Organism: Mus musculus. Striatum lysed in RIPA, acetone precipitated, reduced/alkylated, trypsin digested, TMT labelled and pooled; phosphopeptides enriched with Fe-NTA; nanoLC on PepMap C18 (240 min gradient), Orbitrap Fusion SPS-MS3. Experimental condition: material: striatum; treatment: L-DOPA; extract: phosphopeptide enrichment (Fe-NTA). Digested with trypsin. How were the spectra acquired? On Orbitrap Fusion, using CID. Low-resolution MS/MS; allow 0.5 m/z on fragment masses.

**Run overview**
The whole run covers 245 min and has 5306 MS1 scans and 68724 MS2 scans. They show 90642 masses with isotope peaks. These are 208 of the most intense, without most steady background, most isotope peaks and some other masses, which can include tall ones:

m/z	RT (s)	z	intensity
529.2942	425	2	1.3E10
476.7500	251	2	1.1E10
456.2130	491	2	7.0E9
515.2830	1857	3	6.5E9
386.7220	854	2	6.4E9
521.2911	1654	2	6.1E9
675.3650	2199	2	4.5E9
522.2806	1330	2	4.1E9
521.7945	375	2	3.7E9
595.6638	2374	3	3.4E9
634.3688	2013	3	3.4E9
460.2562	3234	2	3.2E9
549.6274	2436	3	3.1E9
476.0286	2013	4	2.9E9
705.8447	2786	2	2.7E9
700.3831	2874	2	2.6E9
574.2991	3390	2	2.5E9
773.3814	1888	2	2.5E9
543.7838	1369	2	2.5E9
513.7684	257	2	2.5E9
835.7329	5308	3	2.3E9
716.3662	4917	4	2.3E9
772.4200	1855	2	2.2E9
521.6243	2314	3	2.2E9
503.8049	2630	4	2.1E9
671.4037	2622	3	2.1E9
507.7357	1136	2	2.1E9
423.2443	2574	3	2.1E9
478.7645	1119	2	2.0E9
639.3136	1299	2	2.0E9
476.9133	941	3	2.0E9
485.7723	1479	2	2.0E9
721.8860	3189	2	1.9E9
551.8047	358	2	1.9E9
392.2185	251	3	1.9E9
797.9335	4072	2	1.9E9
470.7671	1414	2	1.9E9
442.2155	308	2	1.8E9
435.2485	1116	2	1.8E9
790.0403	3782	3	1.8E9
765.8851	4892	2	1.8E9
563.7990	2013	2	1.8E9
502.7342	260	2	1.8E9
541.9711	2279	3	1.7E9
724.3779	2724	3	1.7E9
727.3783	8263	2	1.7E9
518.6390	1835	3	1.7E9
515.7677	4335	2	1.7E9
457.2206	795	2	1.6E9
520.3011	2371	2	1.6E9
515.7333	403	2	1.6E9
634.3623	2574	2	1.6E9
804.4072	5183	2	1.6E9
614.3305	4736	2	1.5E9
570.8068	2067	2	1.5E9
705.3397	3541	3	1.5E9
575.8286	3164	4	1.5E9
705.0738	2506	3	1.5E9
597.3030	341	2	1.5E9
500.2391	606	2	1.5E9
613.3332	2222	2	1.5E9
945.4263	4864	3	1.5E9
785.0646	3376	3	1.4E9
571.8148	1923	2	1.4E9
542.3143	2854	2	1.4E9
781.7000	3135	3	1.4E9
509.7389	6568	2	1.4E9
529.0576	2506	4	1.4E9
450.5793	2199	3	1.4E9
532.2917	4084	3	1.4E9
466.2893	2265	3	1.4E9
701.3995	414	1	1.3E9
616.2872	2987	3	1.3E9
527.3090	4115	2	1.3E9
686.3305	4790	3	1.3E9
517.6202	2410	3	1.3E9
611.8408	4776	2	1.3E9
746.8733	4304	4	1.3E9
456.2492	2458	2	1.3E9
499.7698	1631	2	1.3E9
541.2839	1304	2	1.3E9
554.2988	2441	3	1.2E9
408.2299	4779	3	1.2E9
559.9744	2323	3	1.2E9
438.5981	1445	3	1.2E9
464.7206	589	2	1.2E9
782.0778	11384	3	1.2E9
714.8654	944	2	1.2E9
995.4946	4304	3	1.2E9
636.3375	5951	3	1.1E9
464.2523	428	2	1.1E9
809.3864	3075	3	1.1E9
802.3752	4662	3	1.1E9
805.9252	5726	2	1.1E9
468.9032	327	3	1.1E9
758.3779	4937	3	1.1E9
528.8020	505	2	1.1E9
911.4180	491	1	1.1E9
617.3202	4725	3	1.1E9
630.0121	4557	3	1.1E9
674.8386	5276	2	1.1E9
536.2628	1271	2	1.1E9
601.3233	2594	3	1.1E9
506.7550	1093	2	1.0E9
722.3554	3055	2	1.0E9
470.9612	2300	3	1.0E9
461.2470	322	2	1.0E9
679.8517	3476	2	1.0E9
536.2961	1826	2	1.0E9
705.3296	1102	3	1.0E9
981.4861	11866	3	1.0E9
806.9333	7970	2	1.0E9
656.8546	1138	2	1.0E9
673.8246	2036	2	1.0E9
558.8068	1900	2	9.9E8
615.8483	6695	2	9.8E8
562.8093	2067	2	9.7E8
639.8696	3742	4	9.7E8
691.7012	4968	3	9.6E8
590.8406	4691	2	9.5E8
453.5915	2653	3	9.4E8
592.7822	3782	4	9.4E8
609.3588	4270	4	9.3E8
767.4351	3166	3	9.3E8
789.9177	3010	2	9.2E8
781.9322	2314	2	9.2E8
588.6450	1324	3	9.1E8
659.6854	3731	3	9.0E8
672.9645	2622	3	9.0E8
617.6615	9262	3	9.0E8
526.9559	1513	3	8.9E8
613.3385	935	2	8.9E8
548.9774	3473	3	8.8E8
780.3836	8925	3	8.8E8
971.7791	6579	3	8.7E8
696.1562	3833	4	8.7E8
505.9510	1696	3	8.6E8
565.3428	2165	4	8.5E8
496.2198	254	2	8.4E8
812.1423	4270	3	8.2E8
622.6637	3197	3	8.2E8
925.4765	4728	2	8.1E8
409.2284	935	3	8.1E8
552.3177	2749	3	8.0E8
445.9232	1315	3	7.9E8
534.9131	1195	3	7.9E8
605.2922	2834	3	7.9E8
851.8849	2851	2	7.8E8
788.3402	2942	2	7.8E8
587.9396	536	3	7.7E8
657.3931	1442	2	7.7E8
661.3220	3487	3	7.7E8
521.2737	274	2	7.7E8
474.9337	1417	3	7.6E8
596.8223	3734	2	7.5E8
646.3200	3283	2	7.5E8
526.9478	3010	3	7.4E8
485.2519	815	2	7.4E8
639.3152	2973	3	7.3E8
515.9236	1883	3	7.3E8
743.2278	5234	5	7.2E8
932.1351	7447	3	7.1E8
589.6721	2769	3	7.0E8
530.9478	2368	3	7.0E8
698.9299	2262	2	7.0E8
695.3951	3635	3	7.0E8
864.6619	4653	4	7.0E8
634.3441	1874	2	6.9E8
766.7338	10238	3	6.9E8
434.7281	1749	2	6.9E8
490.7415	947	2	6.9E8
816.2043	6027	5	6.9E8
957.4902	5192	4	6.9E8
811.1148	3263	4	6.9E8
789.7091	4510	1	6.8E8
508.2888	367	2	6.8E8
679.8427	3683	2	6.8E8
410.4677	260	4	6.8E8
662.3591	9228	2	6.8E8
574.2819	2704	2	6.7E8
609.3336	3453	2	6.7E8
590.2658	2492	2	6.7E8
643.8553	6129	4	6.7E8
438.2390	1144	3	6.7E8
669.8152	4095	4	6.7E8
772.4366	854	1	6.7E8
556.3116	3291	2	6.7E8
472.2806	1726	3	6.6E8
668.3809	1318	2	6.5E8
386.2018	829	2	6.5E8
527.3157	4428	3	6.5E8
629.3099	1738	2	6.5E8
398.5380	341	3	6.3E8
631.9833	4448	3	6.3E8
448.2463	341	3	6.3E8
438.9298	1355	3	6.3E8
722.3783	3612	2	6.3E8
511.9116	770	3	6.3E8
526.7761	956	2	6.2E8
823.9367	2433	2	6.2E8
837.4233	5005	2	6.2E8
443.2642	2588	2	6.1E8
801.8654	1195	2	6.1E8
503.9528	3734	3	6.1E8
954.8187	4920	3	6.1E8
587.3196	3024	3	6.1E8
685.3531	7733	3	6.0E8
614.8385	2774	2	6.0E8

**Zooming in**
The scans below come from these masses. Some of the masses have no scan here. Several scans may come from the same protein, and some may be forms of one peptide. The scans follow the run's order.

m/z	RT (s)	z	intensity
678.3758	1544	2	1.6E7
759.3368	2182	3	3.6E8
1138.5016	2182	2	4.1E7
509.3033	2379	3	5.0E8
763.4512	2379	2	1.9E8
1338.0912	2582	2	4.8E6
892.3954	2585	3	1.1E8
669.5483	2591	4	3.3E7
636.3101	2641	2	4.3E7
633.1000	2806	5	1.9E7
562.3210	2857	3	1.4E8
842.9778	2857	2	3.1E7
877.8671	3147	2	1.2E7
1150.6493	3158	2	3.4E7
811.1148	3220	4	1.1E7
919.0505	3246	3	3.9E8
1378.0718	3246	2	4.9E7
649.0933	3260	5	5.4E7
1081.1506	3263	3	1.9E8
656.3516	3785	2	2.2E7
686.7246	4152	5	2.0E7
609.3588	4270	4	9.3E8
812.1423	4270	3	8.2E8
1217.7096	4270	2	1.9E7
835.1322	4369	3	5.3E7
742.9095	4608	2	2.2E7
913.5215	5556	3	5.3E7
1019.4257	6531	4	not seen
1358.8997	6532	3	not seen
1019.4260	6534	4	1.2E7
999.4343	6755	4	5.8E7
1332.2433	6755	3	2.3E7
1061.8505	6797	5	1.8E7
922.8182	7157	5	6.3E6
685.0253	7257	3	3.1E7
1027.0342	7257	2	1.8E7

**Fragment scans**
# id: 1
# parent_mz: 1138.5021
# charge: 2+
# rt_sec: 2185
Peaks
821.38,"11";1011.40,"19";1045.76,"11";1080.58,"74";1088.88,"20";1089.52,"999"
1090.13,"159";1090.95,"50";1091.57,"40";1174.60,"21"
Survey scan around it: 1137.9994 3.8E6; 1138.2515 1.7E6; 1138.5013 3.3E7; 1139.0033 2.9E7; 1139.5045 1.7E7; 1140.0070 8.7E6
Peaks accounted for: 821.38: y7, 1045.76: b5, 1174.60: b6, 1089.52: parent-98^2
Rank 1: (+229.16)-EK(+229.16)AEEEGGS(+79.97)EEEGSDR - 45%; (+229.16)-EK(+229.16)AEEEGGSEEEGS(+79.97)DR - 10%
Source protein: Neurofilament medium polypeptide (Nefm, P08553), if the peptide is right

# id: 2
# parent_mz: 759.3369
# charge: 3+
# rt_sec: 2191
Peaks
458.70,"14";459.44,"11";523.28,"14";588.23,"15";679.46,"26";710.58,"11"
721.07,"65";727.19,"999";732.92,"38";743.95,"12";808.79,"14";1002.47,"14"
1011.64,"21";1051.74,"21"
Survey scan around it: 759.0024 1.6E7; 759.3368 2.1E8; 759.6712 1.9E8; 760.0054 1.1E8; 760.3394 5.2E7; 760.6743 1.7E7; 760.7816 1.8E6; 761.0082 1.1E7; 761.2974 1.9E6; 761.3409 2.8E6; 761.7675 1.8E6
Peaks accounted for: 1051.74: b15^2, 679.46: b9-98^2
Rank 1: (+229.16)-EK(+229.16)AEEEGGS(+79.97)EEEGSDR - 80%; (+229.16)-EK(+229.16)AEEEGGSEEEGS(+79.97)DR - 10%
Source protein: Neurofilament medium polypeptide (Nefm, P08553)

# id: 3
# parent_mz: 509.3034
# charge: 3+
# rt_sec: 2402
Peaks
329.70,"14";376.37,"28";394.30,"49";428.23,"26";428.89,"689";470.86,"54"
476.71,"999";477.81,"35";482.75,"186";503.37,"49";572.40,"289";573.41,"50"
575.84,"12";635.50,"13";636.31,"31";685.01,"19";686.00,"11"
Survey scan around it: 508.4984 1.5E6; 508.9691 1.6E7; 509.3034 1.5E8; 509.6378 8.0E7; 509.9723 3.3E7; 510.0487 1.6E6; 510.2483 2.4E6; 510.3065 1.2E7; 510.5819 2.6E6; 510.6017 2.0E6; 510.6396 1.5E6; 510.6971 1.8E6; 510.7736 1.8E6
Peaks accounted for: 376.37: y1, 572.40: y3, 394.30: b3^2, 428.89: b4-98^2, 476.71: parent-98^3, 503.37: parent-18^3, 573.41: y3 isotope
Rank 1: (+229.16)-K(+229.16)AES(+79.97)PVK(+229.16) - 99%
Source protein: Neurofilament medium polypeptide (Nefm, P08553)

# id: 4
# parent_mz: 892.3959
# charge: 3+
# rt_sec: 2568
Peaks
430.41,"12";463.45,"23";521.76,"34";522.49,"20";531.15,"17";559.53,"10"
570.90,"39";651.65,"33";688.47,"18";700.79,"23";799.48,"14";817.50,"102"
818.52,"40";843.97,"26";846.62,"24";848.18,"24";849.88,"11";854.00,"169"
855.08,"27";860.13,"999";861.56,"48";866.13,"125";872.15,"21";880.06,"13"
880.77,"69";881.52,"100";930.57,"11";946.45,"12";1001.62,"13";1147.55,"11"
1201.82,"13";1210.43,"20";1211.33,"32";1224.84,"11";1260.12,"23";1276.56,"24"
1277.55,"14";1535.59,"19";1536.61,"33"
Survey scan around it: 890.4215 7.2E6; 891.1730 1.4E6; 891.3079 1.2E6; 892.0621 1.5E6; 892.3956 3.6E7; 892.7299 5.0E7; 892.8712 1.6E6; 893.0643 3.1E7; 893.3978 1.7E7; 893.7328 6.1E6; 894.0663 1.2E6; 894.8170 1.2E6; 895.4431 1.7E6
Peaks accounted for: 463.45: y2, 817.50: y5, 570.90: y7^2, 1147.55: b9, 1276.56: b10, 1535.59: b13, 846.62: b14^2, 521.76: y7-98^2, 651.65: y10-98^2, 880.77: b15-98^2, 861.56: a7, 860.13: parent-98^3, 818.52: y5 isotope, 1277.55: b10 isotope
Rank 1: (+229.16)-AEEEGGSEEEGSDRS(+79.97)PQESK(+229.16) - 90%
Source protein: Neurofilament medium polypeptide (Nefm, P08553)

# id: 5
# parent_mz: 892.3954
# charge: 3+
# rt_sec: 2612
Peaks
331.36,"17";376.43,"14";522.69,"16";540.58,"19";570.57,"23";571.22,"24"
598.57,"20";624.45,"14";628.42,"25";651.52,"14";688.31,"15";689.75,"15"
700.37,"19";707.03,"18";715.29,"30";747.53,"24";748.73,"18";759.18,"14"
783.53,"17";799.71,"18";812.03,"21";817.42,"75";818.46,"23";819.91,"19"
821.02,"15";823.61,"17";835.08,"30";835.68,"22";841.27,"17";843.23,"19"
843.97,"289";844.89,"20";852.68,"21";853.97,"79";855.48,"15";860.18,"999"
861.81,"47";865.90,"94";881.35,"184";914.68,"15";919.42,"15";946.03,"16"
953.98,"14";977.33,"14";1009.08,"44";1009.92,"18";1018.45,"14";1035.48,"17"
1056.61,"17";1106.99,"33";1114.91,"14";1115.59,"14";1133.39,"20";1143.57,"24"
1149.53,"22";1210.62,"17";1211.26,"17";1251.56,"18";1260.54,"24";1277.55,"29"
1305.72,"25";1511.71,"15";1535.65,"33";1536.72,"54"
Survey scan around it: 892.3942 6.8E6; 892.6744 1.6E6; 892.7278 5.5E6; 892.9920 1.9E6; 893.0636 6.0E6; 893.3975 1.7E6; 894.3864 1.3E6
Peaks accounted for: 817.42: y5, 628.42: y8^2, 1535.65: b13, 1106.99: b18^2, 881.35: b15-98^2, 860.18: parent-98^3, 818.46: y5 isotope
Rank 1: (+229.16)-AEEEGGSEEEGSDRS(+79.97)PQESK(+229.16) - 98%
Source protein: Neurofilament medium polypeptide (Nefm, P08553)

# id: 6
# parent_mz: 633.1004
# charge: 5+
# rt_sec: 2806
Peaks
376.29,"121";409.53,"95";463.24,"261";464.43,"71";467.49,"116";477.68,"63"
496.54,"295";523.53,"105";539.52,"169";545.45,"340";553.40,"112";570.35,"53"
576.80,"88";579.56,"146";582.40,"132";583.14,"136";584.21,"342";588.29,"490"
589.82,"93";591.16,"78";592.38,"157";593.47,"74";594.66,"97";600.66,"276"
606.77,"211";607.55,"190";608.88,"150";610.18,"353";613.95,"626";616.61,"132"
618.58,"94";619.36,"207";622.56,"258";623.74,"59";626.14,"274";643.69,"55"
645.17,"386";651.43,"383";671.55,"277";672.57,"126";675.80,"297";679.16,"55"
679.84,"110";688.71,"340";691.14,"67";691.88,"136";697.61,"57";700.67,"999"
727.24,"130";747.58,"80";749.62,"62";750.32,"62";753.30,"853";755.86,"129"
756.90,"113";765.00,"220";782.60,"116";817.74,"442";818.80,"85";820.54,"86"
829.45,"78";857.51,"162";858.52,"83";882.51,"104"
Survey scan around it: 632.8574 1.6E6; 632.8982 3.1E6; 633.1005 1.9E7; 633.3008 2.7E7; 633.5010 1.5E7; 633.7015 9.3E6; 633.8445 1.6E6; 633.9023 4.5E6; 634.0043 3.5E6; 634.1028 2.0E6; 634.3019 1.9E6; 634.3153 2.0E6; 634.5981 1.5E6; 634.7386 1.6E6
Peaks accounted for: 376.29: y1, 463.24: y2, 592.38: y3, 765.00: y11^2, 829.45: y12^2, 523.53: b5^2, 616.61: b7^2, 645.17: b8^2, 753.30: b10^2, 651.43: y10-98^2, 688.71: b9^2 or a2, 817.74: b11^2 or y5, 613.95: parent-98^5, 464.43: y2 isotope, 593.47: y3 isotope
Rank 1: (+229.16)-EK(+229.16)AEEEGGSEEEGSDRS(+79.97)PQESK(+229.16) - 80%; (+229.16)-EK(+229.16)AEEEGGSEEEGS(+79.97)DRSPQESK(+229.16) - 15%
Source protein: Neurofilament medium polypeptide (Nefm, P08553)

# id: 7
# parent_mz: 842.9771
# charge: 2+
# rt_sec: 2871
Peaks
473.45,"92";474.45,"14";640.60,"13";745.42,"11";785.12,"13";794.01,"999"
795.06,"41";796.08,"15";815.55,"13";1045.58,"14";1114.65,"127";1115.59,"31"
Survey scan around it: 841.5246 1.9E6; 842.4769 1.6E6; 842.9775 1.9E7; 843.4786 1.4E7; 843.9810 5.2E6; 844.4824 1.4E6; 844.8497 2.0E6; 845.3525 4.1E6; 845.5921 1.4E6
Peaks accounted for: 473.45: y2, 1114.65: b6-98, 794.01: parent-98^2, 474.45: y2 isotope, 1115.59: b6-98 isotope
Rank 1: (+229.16)-EVTK(+229.16)ES(+79.97)PK(+229.16) - 90%
Source protein: Neurofilament medium polypeptide (Nefm, P08553)

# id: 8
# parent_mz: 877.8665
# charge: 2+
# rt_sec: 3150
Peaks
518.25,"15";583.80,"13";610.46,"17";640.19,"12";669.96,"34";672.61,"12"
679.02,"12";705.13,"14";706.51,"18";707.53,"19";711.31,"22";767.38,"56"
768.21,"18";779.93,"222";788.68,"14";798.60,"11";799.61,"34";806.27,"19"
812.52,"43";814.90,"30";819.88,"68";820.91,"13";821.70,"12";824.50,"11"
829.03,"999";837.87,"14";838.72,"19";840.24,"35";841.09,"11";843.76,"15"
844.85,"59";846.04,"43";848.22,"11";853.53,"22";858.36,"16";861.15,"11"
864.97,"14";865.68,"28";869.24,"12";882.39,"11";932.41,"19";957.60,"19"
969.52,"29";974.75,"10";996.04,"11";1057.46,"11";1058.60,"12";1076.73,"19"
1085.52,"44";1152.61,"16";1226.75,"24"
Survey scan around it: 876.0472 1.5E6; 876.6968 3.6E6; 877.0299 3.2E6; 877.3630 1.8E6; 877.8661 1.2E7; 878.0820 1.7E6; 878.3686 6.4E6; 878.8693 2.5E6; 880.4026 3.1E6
Peaks accounted for: 840.24: b5, 969.52: b6, 829.03: parent-98^2, 841.09: b5 isotope
Rank 1: (+229.16)-S(+79.97)DQAEEGGS(+79.97)EK(+229.16) - 99%
Source protein: Neurofilament medium polypeptide (Nefm, P08553)

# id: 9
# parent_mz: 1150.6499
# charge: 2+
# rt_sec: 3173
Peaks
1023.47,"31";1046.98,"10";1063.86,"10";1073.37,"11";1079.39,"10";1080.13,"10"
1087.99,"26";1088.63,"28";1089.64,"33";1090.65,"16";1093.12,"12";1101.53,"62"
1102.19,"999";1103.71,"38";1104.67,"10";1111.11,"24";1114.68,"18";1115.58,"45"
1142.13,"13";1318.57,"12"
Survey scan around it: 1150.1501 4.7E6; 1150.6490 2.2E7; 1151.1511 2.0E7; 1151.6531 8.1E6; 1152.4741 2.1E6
Peaks accounted for: 1088.63: y5, 1114.68: b6-98
Rank 1: (+229.16)-EVTK(+229.16)ES(+79.97)PK(+229.16)EEK(+229.16) - 55%; (+229.16)-EVT(+79.97)K(+229.16)ESPK(+229.16)EEK(+229.16) - 5%
Source protein: Neurofilament medium polypeptide (Nefm, P08553), if the peptide is right

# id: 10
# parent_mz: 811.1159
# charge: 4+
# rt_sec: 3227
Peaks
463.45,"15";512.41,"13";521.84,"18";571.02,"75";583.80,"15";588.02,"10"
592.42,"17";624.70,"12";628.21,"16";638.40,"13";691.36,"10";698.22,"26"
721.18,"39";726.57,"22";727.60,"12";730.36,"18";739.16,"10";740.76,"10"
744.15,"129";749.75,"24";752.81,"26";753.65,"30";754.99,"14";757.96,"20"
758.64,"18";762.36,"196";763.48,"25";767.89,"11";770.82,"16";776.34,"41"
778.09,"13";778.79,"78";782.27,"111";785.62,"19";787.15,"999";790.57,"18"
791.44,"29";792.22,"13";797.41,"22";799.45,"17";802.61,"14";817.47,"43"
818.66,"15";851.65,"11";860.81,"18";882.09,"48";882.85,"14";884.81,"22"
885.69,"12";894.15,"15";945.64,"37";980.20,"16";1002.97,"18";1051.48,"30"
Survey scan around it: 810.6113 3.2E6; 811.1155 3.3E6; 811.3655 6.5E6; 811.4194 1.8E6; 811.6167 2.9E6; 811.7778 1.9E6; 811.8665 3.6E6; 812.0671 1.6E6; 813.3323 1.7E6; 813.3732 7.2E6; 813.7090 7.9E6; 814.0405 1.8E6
Peaks accounted for: 571.02: y7^2, 882.09: b12^2, 1051.48: b15^2, 884.81: y13-98^2, 744.15: b10-18^2
Rank 1: (+229.16)-EK(+229.16)AEEEGGSEEEGS(+79.97)DRS(+79.97)PQESK(+229.16) - 85%
Source protein: Neurofilament medium polypeptide (Nefm, P08553)

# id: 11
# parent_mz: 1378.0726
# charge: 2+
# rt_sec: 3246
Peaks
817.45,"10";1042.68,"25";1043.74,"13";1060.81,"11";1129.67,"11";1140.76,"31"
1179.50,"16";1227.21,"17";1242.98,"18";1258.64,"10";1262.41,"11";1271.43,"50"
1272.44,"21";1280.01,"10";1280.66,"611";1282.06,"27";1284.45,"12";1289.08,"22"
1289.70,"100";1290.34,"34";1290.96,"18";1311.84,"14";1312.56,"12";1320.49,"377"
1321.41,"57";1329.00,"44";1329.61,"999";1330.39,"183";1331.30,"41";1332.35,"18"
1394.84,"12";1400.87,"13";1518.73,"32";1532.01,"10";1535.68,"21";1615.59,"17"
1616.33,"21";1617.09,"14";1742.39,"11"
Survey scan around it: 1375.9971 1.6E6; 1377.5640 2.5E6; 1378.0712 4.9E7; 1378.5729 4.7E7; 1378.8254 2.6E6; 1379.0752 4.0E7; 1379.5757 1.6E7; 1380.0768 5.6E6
Peaks accounted for: 1140.76: y7, 1042.68: y7-98, 1258.64: b10-98, 1043.74: y7-98 isotope
Rank 1: (+229.16)-AEEEGGS(+79.97)EEEGSDRS(+79.97)PQESK(+229.16) - 55%
Source protein: Neurofilament medium polypeptide (Nefm, P08553), if the peptide is right

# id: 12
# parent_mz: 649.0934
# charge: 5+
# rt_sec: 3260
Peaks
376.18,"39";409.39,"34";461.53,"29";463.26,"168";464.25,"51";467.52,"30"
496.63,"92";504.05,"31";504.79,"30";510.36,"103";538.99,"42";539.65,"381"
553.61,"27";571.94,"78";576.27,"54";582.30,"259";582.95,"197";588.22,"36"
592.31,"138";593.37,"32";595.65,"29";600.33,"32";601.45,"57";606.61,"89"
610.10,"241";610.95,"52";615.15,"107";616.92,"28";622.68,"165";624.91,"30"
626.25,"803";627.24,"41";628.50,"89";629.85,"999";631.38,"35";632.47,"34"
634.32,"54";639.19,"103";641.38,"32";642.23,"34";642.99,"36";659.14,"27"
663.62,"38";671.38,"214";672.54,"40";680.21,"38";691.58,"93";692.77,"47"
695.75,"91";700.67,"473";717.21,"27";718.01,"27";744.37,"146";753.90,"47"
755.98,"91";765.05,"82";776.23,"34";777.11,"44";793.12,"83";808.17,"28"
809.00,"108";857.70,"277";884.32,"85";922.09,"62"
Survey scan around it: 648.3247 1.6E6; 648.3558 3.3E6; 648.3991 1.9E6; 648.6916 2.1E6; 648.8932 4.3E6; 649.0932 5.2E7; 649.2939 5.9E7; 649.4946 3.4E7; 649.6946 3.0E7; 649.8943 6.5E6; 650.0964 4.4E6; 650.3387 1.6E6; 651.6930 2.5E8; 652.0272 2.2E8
Peaks accounted for: 376.18: y1, 463.26: y2, 592.31: y3, 628.50: y8^2, 765.05: y11^2, 510.36: y11^3, 793.12: b10^2, 857.70: b11^2, 884.32: b19^3, 755.98: y11-18^2, 700.67: y10^2 or y17-98^3, 629.85: parent-98^5, 464.25: y2 isotope, 593.37: y3 isotope
Rank 1: (+229.16)-EK(+229.16)AEEEGGS(+79.97)EEEGSDRS(+79.97)PQESK(+229.16) - 70%; (+229.16)-EK(+229.16)AEEEGGS(+79.97)EEEGS(+79.97)DRSPQESK(+229.16) - 20%; (+229.16)-EK(+229.16)AEEEGGSEEEGS(+79.97)DRS(+79.97)PQESK(+229.16) - 10%
Source protein: Neurofilament medium polypeptide (Nefm, P08553)

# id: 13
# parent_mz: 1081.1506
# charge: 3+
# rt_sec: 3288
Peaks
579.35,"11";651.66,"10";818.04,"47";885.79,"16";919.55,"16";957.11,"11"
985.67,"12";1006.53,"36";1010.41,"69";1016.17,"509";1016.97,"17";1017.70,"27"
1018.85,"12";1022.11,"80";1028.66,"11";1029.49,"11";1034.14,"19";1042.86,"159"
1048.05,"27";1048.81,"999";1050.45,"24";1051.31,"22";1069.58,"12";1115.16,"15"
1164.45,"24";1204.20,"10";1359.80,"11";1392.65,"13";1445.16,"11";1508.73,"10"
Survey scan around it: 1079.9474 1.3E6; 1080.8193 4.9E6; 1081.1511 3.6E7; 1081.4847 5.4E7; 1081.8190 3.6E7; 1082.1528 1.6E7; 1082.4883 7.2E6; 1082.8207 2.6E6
Peaks accounted for: 1164.45: b17-98^2, 1017.70: a5, 1042.86: b15-18^2 or b15-17^2, 1048.81: parent-98^3
Rank 1: (+229.16)-EK(+229.16)AEEEGGS(+79.97)EEEGSDRS(+79.97)PQESK(+229.16) - 40%; (+229.16)-EK(+229.16)AEEEGGSEEEGS(+79.97)DRS(+79.97)PQESK(+229.16) - 20%; (+229.16)-EK(+229.16)AEEEGGS(+79.97)EEEGSDRSPQES(+79.97)K(+229.16) - 10%; (+229.16)-EK(+229.16)AEEEGGSEEEGSDRS(+79.97)PQES(+79.97)K(+229.16) - 10%
Source protein: Neurofilament medium polypeptide (Nefm, P08553), if the peptide is right

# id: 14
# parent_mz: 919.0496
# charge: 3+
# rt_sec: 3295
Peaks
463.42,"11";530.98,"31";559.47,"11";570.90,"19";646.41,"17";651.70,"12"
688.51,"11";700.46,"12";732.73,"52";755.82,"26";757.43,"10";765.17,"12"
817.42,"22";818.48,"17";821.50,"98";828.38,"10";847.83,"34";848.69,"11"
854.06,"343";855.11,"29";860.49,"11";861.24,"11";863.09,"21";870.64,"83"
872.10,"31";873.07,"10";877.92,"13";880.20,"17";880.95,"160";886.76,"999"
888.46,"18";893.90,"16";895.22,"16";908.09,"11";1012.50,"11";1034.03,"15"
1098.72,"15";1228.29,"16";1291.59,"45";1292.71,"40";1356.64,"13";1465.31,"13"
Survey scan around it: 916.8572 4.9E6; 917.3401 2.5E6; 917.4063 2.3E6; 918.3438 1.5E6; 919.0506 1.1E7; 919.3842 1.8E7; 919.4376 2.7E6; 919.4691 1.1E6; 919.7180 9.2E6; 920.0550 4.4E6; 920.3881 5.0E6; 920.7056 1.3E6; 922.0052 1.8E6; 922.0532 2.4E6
Peaks accounted for: 817.42: y5, 755.82: y11-18^2, 886.76: parent-98^3
Rank 1: (+229.16)-AEEEGGS(+79.97)EEEGSDRS(+79.97)PQESK(+229.16) - 80%; (+229.16)-AEEEGGS(+79.97)EEEGS(+79.97)DRSPQESK(+229.16) - 10%
Source protein: Neurofilament medium polypeptide (Nefm, P08553)

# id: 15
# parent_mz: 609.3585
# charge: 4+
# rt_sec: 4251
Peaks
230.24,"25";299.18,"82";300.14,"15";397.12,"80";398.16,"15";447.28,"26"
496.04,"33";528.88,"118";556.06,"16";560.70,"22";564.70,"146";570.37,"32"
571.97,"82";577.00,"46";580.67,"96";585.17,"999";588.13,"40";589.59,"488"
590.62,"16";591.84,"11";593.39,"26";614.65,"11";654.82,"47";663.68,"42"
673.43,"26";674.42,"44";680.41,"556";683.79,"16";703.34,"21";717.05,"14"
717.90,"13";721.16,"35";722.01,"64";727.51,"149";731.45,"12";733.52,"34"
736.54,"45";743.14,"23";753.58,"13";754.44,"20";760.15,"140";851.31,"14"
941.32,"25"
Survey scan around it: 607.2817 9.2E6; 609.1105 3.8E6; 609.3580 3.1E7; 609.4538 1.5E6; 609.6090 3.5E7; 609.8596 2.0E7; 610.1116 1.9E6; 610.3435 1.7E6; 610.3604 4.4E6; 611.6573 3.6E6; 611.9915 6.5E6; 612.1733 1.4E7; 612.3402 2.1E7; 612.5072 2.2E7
Peaks accounted for: 447.28: y2, 673.43: y4, 564.70: y6^2, 743.14: y7^2, 528.88: y8^3, 571.97: y9^3, 680.41: y12^3, 397.12: b1, 593.39: b3, 585.17: parent-98^4, 398.16: b1 isotope
Rank 1: (+229.16)-S(+79.97)PVEEVK(+229.16)PK(+229.16)PEAK(+229.16) - 99%
Source protein: Neurofilament medium polypeptide (Nefm, P08553)

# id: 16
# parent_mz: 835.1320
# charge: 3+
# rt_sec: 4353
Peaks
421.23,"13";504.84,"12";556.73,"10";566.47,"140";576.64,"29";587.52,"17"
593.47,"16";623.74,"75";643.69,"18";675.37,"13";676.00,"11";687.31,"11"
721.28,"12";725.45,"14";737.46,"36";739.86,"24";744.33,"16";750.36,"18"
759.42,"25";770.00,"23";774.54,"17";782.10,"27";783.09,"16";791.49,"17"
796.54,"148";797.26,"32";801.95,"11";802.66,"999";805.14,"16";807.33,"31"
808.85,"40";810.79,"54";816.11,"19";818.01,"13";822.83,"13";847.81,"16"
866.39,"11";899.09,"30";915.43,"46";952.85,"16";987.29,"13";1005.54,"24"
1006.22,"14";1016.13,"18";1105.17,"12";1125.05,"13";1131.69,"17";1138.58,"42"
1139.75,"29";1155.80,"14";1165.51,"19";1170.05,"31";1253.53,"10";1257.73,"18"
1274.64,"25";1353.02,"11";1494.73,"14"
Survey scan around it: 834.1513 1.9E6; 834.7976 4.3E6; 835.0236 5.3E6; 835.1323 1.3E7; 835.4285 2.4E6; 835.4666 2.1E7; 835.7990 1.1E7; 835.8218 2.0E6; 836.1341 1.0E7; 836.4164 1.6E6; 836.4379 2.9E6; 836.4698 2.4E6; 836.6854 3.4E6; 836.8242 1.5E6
Peaks accounted for: 576.64: y3, 566.47: y6^2, 623.74: y7^2, 808.85: y10^2, 759.42: y10-98^2, 1274.64: b8-98, 802.66: parent-98^3
Rank 1: (+229.16)-K(+229.16)GEDS(+79.97)SDDK(+229.16)VVVTK(+229.16) - 60%; (+229.16)-K(+229.16)GEDSS(+79.97)DDK(+229.16)VVVTK(+229.16) - 35%
Source protein: Neurofilament medium polypeptide (Nefm, P08553)

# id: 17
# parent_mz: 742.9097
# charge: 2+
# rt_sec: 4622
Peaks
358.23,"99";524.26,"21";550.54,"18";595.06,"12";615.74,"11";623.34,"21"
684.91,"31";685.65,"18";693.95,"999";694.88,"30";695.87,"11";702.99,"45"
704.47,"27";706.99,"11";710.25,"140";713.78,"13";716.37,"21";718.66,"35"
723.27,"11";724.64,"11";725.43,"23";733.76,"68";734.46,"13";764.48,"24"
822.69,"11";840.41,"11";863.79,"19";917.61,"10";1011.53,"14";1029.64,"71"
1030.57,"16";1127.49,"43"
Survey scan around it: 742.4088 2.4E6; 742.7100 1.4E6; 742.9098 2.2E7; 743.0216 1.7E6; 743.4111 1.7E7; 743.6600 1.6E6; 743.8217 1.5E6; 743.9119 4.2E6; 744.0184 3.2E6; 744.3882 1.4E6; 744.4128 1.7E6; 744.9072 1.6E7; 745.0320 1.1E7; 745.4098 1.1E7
Peaks accounted for: 764.48: y5, 1127.49: y8, 358.23: b1, 1029.64: y8-98, 524.26: b3-98, 623.34: b4-98, 704.47: b4-17, 1011.53: b8-98, 693.95: parent-98^2
Rank 1: (+229.16)-QPS(+79.97)VTISSK(+229.16) - 99%
Source protein: Neurofilament medium polypeptide (Nefm, P08553)

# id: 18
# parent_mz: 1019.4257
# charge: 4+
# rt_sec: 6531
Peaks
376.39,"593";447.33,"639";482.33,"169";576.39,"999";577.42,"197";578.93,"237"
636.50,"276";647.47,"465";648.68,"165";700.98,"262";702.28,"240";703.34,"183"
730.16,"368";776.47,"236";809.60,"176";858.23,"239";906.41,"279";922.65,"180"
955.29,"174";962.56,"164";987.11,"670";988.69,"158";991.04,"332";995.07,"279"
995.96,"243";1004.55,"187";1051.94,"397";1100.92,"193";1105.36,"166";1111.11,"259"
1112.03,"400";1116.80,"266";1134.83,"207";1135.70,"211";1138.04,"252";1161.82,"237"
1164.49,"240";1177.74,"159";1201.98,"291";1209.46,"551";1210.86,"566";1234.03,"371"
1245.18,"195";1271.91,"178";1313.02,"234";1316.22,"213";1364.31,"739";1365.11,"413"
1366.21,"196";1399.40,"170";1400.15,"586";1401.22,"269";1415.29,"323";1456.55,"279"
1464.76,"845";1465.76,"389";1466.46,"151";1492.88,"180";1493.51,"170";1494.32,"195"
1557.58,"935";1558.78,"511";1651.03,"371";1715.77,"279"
Peaks accounted for: 376.39: y1, 447.33: y2, 576.39: y3, 647.47: y4, 776.47: y5, 962.56: y7, 1051.94: y17^2, 1116.80: y18^2, 1245.18: y20^2, 578.93: b6^2, 636.50: b7^2, 700.98: b8^2, 858.23: b11^2, 922.65: b12^2, 987.11: b13^2, 1209.46: b17^2, 1364.31: b19^2, 1399.40: b20^2, 1492.88: b22^2, 1557.58: b23^2, 1135.70: b16-18^2, 1415.29: b21-98^2, 995.07: parent-98^4, 577.42: y3 isotope
Rank 1: (+229.16)-EGSS(+79.97)EK(+229.16)DEGEQEEEEGET(+79.97)EAEGEGEEAEAK(+229.16) - 45%; (+229.16)-EGS(+79.97)SEK(+229.16)DEGEQEEEEGET(+79.97)EAEGEGEEAEAK(+229.16) - 45%; (+229.16)-EGS(+79.97)S(+79.97)EK(+229.16)DEGEQEEEEGETEAEGEGEEAEAK(+229.16) - 10%
Source protein: Neurofilament medium polypeptide (Nefm, P08553)

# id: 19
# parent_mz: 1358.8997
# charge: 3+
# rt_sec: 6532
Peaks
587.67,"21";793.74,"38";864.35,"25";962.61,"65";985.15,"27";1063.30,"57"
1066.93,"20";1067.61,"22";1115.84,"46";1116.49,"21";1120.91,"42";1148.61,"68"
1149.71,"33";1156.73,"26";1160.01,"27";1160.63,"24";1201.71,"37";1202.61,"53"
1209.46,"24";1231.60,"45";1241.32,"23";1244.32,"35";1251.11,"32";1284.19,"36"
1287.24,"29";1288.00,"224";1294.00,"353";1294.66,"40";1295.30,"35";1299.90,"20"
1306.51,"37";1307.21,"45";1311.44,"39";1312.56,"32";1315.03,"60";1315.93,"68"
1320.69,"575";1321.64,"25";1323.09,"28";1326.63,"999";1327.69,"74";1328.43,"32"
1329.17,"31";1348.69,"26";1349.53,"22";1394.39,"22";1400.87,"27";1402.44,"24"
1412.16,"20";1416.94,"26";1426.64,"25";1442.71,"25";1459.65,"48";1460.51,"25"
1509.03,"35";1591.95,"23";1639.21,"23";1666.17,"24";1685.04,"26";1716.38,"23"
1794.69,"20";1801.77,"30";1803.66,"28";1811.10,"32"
Peaks accounted for: 962.61: y7, 1148.61: y9, 1348.69: y11, 1156.73: b6, 1459.65: y12-18, 1066.93: b15-98^2, 1160.01: b17-98^2, 1315.03: b19-98^2, 1326.63: parent-98^3, 1149.71: y9 isotope, 1349.53: y11 isotope, 1460.51: y12-18 isotope
Rank 1: (+229.16)-EGSS(+79.97)EK(+229.16)DEGEQEEEEGET(+79.97)EAEGEGEEAEAK(+229.16) - 45%; (+229.16)-EGS(+79.97)SEK(+229.16)DEGEQEEEEGET(+79.97)EAEGEGEEAEAK(+229.16) - 45%
Source protein: Neurofilament medium polypeptide (Nefm, P08553)

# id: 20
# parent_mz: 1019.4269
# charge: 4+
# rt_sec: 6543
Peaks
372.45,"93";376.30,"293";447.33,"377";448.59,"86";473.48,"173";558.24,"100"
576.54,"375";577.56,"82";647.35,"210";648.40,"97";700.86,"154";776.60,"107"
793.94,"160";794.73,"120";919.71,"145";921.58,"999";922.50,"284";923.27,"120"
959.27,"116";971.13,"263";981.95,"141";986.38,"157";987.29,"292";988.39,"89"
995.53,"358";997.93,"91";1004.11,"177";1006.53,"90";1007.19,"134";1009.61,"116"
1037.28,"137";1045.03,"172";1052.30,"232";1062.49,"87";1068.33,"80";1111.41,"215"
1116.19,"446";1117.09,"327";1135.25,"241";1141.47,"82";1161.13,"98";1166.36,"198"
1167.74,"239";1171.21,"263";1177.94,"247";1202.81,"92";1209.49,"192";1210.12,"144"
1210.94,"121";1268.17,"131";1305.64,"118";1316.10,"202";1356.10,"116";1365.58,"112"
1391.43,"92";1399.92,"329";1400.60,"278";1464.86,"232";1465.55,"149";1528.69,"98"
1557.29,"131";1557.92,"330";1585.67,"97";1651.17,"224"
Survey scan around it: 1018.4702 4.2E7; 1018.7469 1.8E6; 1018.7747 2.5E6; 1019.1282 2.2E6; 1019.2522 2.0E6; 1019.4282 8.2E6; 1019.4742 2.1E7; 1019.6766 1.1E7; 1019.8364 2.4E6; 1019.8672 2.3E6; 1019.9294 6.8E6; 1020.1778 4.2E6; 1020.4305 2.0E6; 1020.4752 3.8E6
Peaks accounted for: 376.30: y1, 447.33: y2, 576.54: y3, 647.35: y4, 776.60: y5, 1052.30: y17^2, 1400.60: b8, 700.86: b8^2, 793.94: b10^2, 1116.19: b15^2, 1209.49: b17^2, 1399.92: b20^2, 1557.29: b23^2, 1585.67: b24^2, 987.29: y16^2 or b13^2, 577.56: y3 isotope, 648.40: y4 isotope
Rank 1: (+229.16)-EGS(+79.97)SEK(+229.16)DEGEQEEEEGET(+79.97)EAEGEGEEAEAK(+229.16) - 45%; (+229.16)-EGSS(+79.97)EK(+229.16)DEGEQEEEEGET(+79.97)EAEGEGEEAEAK(+229.16) - 40%
Source protein: Neurofilament medium polypeptide (Nefm, P08553)

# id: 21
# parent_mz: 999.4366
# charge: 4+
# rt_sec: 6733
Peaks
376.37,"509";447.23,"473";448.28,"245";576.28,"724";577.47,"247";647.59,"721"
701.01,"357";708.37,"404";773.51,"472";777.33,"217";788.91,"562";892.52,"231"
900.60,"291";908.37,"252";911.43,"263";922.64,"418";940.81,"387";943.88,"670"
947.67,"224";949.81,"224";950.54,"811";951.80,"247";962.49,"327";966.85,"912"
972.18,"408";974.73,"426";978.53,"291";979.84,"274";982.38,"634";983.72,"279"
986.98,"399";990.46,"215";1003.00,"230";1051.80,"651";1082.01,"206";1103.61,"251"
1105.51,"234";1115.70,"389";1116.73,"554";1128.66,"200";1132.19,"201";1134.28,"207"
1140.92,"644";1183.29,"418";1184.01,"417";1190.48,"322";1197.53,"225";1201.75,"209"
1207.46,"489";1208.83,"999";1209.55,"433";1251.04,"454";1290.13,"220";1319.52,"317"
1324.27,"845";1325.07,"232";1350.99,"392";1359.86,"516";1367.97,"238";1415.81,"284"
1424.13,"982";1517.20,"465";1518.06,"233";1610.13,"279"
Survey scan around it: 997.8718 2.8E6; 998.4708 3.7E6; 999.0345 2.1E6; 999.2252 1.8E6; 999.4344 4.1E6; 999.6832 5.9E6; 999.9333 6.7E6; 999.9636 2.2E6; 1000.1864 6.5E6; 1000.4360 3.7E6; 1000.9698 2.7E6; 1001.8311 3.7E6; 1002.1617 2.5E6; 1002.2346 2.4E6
Peaks accounted for: 376.37: y1, 447.23: y2, 576.28: y3, 647.59: y4, 962.49: y7, 947.67: y16^2, 1140.92: y19^2, 701.01: b8^2, 922.64: b12^2, 986.98: b13^2, 1051.80: b14^2, 1208.83: b17^2, 1324.27: b19^2, 1359.86: b20^2, 1424.13: b21^2, 1517.20: b23^2, 1610.13: b25^2, 1128.66: a6, 1132.19: y19-18^2 or y27-18^3, 577.47: y3 isotope
Rank 1: (+229.16)-EGS(+79.97)SEK(+229.16)DEGEQEEEEGETEAEGEGEEAEAK(+229.16) - 45%; (+229.16)-EGSS(+79.97)EK(+229.16)DEGEQEEEEGETEAEGEGEEAEAK(+229.16) - 45%; (+229.16)-EGSSEK(+229.16)DEGEQEEEEGET(+79.97)EAEGEGEEAEAK(+229.16) - 10%
Source protein: Neurofilament medium polypeptide (Nefm, P08553)

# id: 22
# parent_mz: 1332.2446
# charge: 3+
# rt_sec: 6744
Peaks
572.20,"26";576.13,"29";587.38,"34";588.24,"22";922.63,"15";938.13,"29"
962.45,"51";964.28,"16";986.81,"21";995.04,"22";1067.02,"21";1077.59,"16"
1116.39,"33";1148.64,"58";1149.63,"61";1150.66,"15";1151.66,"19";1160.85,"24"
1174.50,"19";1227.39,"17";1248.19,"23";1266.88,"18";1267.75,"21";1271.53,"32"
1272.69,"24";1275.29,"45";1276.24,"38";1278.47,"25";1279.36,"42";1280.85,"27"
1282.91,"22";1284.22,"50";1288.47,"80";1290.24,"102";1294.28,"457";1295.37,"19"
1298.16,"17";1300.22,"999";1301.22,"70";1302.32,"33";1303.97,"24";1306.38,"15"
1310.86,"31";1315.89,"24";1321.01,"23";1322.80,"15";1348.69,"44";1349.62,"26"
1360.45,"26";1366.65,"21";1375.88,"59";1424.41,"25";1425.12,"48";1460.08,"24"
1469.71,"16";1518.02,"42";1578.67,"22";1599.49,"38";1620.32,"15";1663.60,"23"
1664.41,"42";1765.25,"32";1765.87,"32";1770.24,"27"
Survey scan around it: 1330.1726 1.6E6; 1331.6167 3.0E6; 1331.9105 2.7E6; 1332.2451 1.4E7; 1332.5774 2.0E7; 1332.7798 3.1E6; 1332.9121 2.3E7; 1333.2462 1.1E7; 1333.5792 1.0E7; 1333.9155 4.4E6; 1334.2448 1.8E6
Peaks accounted for: 962.45: y7, 1148.64: y9, 1348.69: y11, 1578.67: y13, 1271.53: b7, 1424.41: b21^2, 572.20: b4-98, 587.38: b7-98^2, 938.13: b13-98^2, 1067.02: b15-98^2, 1275.29: b19-98^2, 1310.86: b20-98^2, 1272.69: b7 isotope, 1349.62: y11 isotope
Rank 1: (+229.16)-EGSS(+79.97)EK(+229.16)DEGEQEEEEGETEAEGEGEEAEAK(+229.16) - 50%; (+229.16)-EGS(+79.97)SEK(+229.16)DEGEQEEEEGETEAEGEGEEAEAK(+229.16) - 40%
Source protein: Neurofilament medium polypeptide (Nefm, P08553)

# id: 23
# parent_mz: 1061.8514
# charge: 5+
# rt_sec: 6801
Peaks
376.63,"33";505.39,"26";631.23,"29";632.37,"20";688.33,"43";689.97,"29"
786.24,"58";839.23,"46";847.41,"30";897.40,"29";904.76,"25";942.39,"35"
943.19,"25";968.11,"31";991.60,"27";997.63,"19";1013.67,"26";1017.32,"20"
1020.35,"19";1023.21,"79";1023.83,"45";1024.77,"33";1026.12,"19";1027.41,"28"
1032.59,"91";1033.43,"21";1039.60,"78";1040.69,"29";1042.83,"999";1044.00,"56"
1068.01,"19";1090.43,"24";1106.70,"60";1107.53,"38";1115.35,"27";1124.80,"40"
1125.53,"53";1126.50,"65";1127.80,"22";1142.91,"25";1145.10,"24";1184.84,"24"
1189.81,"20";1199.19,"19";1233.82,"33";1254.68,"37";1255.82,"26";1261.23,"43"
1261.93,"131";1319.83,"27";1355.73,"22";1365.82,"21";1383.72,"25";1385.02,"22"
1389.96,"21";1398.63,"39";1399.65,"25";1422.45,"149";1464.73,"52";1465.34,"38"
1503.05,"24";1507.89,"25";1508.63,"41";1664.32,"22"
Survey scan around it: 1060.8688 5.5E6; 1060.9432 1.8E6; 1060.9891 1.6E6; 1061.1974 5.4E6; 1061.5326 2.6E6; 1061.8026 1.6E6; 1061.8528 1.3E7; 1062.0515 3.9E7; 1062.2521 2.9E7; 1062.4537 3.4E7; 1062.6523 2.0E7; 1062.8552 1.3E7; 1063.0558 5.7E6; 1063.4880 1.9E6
Peaks accounted for: 505.39: y2, 786.24: y5, 1115.35: y8, 1464.73: y21^2, 1032.59: b13^2, 631.23: y4-98, 688.33: y5-98, 1027.41: y7-17, 1017.32: y8-98, 1261.93: y18-18^2
Rank 1: (+229.16)-EEEEEGEK(+229.16)EEEEEGQEEEEEEDEGVK(+229.16)S(+79.97)DQAEEGGS(+79.97)EK(+229.16) - 99%
Source protein: Neurofilament medium polypeptide (Nefm, P08553)

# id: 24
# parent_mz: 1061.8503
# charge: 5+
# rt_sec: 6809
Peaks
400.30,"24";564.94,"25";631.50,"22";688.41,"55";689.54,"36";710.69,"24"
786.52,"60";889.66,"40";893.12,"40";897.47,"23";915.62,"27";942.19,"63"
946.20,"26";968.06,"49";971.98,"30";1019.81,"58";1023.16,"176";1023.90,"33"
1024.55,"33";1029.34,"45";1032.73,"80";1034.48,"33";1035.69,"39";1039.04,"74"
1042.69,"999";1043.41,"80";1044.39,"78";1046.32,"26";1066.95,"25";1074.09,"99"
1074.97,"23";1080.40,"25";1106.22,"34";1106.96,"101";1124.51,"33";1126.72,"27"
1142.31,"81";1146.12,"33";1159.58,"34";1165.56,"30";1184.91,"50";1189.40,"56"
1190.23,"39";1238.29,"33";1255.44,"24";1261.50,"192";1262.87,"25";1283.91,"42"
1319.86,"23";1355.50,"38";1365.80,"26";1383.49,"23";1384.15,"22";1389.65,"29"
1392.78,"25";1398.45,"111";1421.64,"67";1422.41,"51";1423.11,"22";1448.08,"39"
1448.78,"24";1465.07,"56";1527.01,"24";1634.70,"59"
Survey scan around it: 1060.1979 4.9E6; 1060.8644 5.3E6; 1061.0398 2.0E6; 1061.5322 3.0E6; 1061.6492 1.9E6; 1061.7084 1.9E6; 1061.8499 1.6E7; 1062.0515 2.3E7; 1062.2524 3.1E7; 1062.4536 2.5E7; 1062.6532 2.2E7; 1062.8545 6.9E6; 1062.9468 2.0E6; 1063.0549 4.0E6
Peaks accounted for: 786.52: y5, 1142.31: y16^2, 688.41: y5-98, 897.47: y6-18, 893.12: y12-98^2, 1035.69: y15-98^2, 1043.41: b7-18, 1042.69: parent-98^5
Rank 1: (+229.16)-EEEEEGEK(+229.16)EEEEEGQEEEEEEDEGVK(+229.16)S(+79.97)DQAEEGGS(+79.97)EK(+229.16) - 90%
Source protein: Neurofilament medium polypeptide (Nefm, P08553)

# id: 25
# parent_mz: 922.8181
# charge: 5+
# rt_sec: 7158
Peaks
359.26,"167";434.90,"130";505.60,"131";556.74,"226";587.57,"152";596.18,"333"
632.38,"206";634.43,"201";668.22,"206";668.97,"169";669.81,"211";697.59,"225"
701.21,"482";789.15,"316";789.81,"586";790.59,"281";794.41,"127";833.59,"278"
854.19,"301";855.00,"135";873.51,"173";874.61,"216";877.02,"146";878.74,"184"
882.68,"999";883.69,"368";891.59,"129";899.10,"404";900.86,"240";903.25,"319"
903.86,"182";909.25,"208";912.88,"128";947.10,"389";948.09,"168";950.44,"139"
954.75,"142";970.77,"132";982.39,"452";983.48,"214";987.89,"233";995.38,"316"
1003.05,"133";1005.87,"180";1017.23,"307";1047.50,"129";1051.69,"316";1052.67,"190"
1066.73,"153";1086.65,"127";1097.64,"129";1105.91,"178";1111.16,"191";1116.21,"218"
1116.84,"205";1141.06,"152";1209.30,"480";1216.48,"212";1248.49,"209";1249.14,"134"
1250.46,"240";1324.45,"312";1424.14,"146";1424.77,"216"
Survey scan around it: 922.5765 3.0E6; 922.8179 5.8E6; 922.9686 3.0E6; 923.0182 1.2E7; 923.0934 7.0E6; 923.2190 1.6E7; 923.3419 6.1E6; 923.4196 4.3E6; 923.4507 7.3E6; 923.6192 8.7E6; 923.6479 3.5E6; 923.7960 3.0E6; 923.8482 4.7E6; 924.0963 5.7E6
Peaks accounted for: 634.43: y3, 854.19: y11^2, 882.68: y12^2, 947.10: y13^2, 1097.64: y16^2, 359.26: b1, 1051.69: b14^2, 1116.21: b15^2, 1209.30: b17^2, 1324.45: b19^2, 1424.14: b21^2, 873.51: b12-98^2, 701.21: b8^2 or b5-98, 903.25: parent-98^5
Rank 1: (+229.16)-EGS(+79.97)SEK(+229.16)DEGEQEEEEGETEAEGEGEEAEAK(+229.16)EEK(+229.16) - 50%; (+229.16)-EGSS(+79.97)EK(+229.16)DEGEQEEEEGETEAEGEGEEAEAK(+229.16)EEK(+229.16) - 45%
Source protein: Neurofilament medium polypeptide (Nefm, P08553)

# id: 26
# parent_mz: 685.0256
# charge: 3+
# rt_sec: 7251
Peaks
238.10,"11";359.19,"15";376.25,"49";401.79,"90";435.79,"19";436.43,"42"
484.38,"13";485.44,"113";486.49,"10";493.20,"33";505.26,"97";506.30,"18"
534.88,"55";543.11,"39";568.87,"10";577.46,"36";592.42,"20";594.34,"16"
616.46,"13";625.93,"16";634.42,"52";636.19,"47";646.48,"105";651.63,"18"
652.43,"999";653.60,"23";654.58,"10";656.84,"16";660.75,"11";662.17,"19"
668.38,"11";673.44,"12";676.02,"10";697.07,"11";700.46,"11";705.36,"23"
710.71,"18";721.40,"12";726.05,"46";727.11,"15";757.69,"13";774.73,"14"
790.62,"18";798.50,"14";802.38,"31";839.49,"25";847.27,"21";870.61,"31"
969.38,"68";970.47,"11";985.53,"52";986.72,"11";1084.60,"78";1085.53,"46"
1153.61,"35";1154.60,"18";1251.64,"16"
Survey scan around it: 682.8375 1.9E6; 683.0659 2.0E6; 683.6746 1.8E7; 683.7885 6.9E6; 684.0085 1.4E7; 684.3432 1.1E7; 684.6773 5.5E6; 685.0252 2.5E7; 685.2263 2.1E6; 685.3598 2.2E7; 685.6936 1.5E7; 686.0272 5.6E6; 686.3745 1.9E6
Peaks accounted for: 376.25: y1, 505.26: y2, 634.42: y3, 705.36: y4, 802.38: y5, 401.79: y5^2, 969.38: y6, 534.88: y7^2, 870.61: b7, 985.53: b8, 493.20: b8^2, 1084.60: b9, 1251.64: b10, 839.49: b14^2, 1153.61: b10-98, 577.46: b10-98^2, 485.44: y6^2 or b3, 652.43: parent-98^3, 506.30: y2 isotope, 986.72: b8 isotope, 1154.60: b10-98 isotope
Rank 1: (+229.16)-GVVTNGLDVS(+79.97)PAEEK(+229.16) - 99%
Source protein: Neurofilament medium polypeptide (Nefm, P08553)

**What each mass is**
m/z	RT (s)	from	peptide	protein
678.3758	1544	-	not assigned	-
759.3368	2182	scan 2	(+229.16)-EK(+229.16)AEEEGGS(+79.97)EEEGSDR (site uncertain)	Nefm
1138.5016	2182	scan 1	(+229.16)-EK(+229.16)AEEEGGS(+79.97)EEEGSDR (only a guess)	Nefm, if the peptide is right
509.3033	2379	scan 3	(+229.16)-K(+229.16)AES(+79.97)PVK(+229.16)	Nefm
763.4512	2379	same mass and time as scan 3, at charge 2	(+229.16)-K(+229.16)AES(+79.97)PVK(+229.16)	Nefm
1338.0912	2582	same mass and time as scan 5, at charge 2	(+229.16)-AEEEGGSEEEGSDRS(+79.97)PQESK(+229.16)	Nefm
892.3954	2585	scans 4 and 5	(+229.16)-AEEEGGSEEEGSDRS(+79.97)PQESK(+229.16)	Nefm
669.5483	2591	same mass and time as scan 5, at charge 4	(+229.16)-AEEEGGSEEEGSDRS(+79.97)PQESK(+229.16)	Nefm
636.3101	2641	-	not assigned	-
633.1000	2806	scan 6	(+229.16)-EK(+229.16)AEEEGGSEEEGSDRS(+79.97)PQESK(+229.16) (site uncertain)	Nefm
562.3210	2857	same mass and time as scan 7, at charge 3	(+229.16)-EVTK(+229.16)ES(+79.97)PK(+229.16)	Nefm
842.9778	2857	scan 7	(+229.16)-EVTK(+229.16)ES(+79.97)PK(+229.16)	Nefm
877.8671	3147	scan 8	(+229.16)-S(+79.97)DQAEEGGS(+79.97)EK(+229.16)	Nefm
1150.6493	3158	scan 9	(+229.16)-EVTK(+229.16)ES(+79.97)PK(+229.16)EEK(+229.16) (uncertain)	Nefm, if the peptide is right
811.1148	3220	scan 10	(+229.16)-EK(+229.16)AEEEGGSEEEGS(+79.97)DRS(+79.97)PQESK(+229.16)	Nefm
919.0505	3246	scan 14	(+229.16)-AEEEGGS(+79.97)EEEGSDRS(+79.97)PQESK(+229.16) (site uncertain)	Nefm
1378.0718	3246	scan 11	(+229.16)-AEEEGGS(+79.97)EEEGSDRS(+79.97)PQESK(+229.16) (uncertain)	Nefm, if the peptide is right
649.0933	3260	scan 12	(+229.16)-EK(+229.16)AEEEGGS(+79.97)EEEGSDRS(+79.97)PQESK(+229.16) (site uncertain)	Nefm
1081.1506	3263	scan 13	(+229.16)-EK(+229.16)AEEEGGS(+79.97)EEEGSDRS(+79.97)PQESK(+229.16) (only a guess)	Nefm, if the peptide is right
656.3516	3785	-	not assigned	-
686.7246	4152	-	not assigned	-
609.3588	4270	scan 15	(+229.16)-S(+79.97)PVEEVK(+229.16)PK(+229.16)PEAK(+229.16)	Nefm
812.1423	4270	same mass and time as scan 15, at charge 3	(+229.16)-S(+79.97)PVEEVK(+229.16)PK(+229.16)PEAK(+229.16)	Nefm
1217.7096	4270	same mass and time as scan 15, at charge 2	(+229.16)-S(+79.97)PVEEVK(+229.16)PK(+229.16)PEAK(+229.16)	Nefm
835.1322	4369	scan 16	(+229.16)-K(+229.16)GEDS(+79.97)SDDK(+229.16)VVVTK(+229.16) (site uncertain)	Nefm
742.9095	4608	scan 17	(+229.16)-QPS(+79.97)VTISSK(+229.16)	Nefm
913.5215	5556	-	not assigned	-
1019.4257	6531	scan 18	(+229.16)-EGSS(+79.97)EK(+229.16)DEGEQEEEEGET(+79.97)EAEGEGEEAEAK(+229.16) (site uncertain)	Nefm
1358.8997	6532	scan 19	(+229.16)-EGSS(+79.97)EK(+229.16)DEGEQEEEEGET(+79.97)EAEGEGEEAEAK(+229.16) (site uncertain)	Nefm
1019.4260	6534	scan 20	(+229.16)-EGS(+79.97)SEK(+229.16)DEGEQEEEEGET(+79.97)EAEGEGEEAEAK(+229.16) (site uncertain)	Nefm
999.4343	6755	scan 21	(+229.16)-EGS(+79.97)SEK(+229.16)DEGEQEEEEGETEAEGEGEEAEAK(+229.16) (site uncertain)	Nefm
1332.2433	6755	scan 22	(+229.16)-EGSS(+79.97)EK(+229.16)DEGEQEEEEGETEAEGEGEEAEAK(+229.16) (site uncertain)	Nefm
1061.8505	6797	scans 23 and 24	(+229.16)-EEEEEGEK(+229.16)EEEEEGQEEEEEEDEGVK(+229.16)S(+79.97)DQAEEGGS(+79.97)EK(+229.16)	Nefm
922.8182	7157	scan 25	(+229.16)-EGS(+79.97)SEK(+229.16)DEGEQEEEEGETEAEGEGEEAEAK(+229.16)EEK(+229.16) (site uncertain)	Nefm
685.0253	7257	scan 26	(+229.16)-GVVTNGLDVS(+79.97)PAEEK(+229.16)	Nefm
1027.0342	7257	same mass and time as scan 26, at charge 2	(+229.16)-GVVTNGLDVS(+79.97)PAEEK(+229.16)	Nefm

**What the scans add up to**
- Scans 2, 3, 4, 5, 6, 7, 8, 10, 12, 14, 15, 16, 17, 18, 19, 20, 21, 22, 23, 24, 25 and 26: 13 peptides of Neurofilament medium polypeptide (Nefm, P08553). These scans cover residues 426-434, 511-580, 610-622, 640-647, 666-672, 707-728 and 760-788 of its 848 residues. Scans 1, 9, 11 and 13 may belong here too.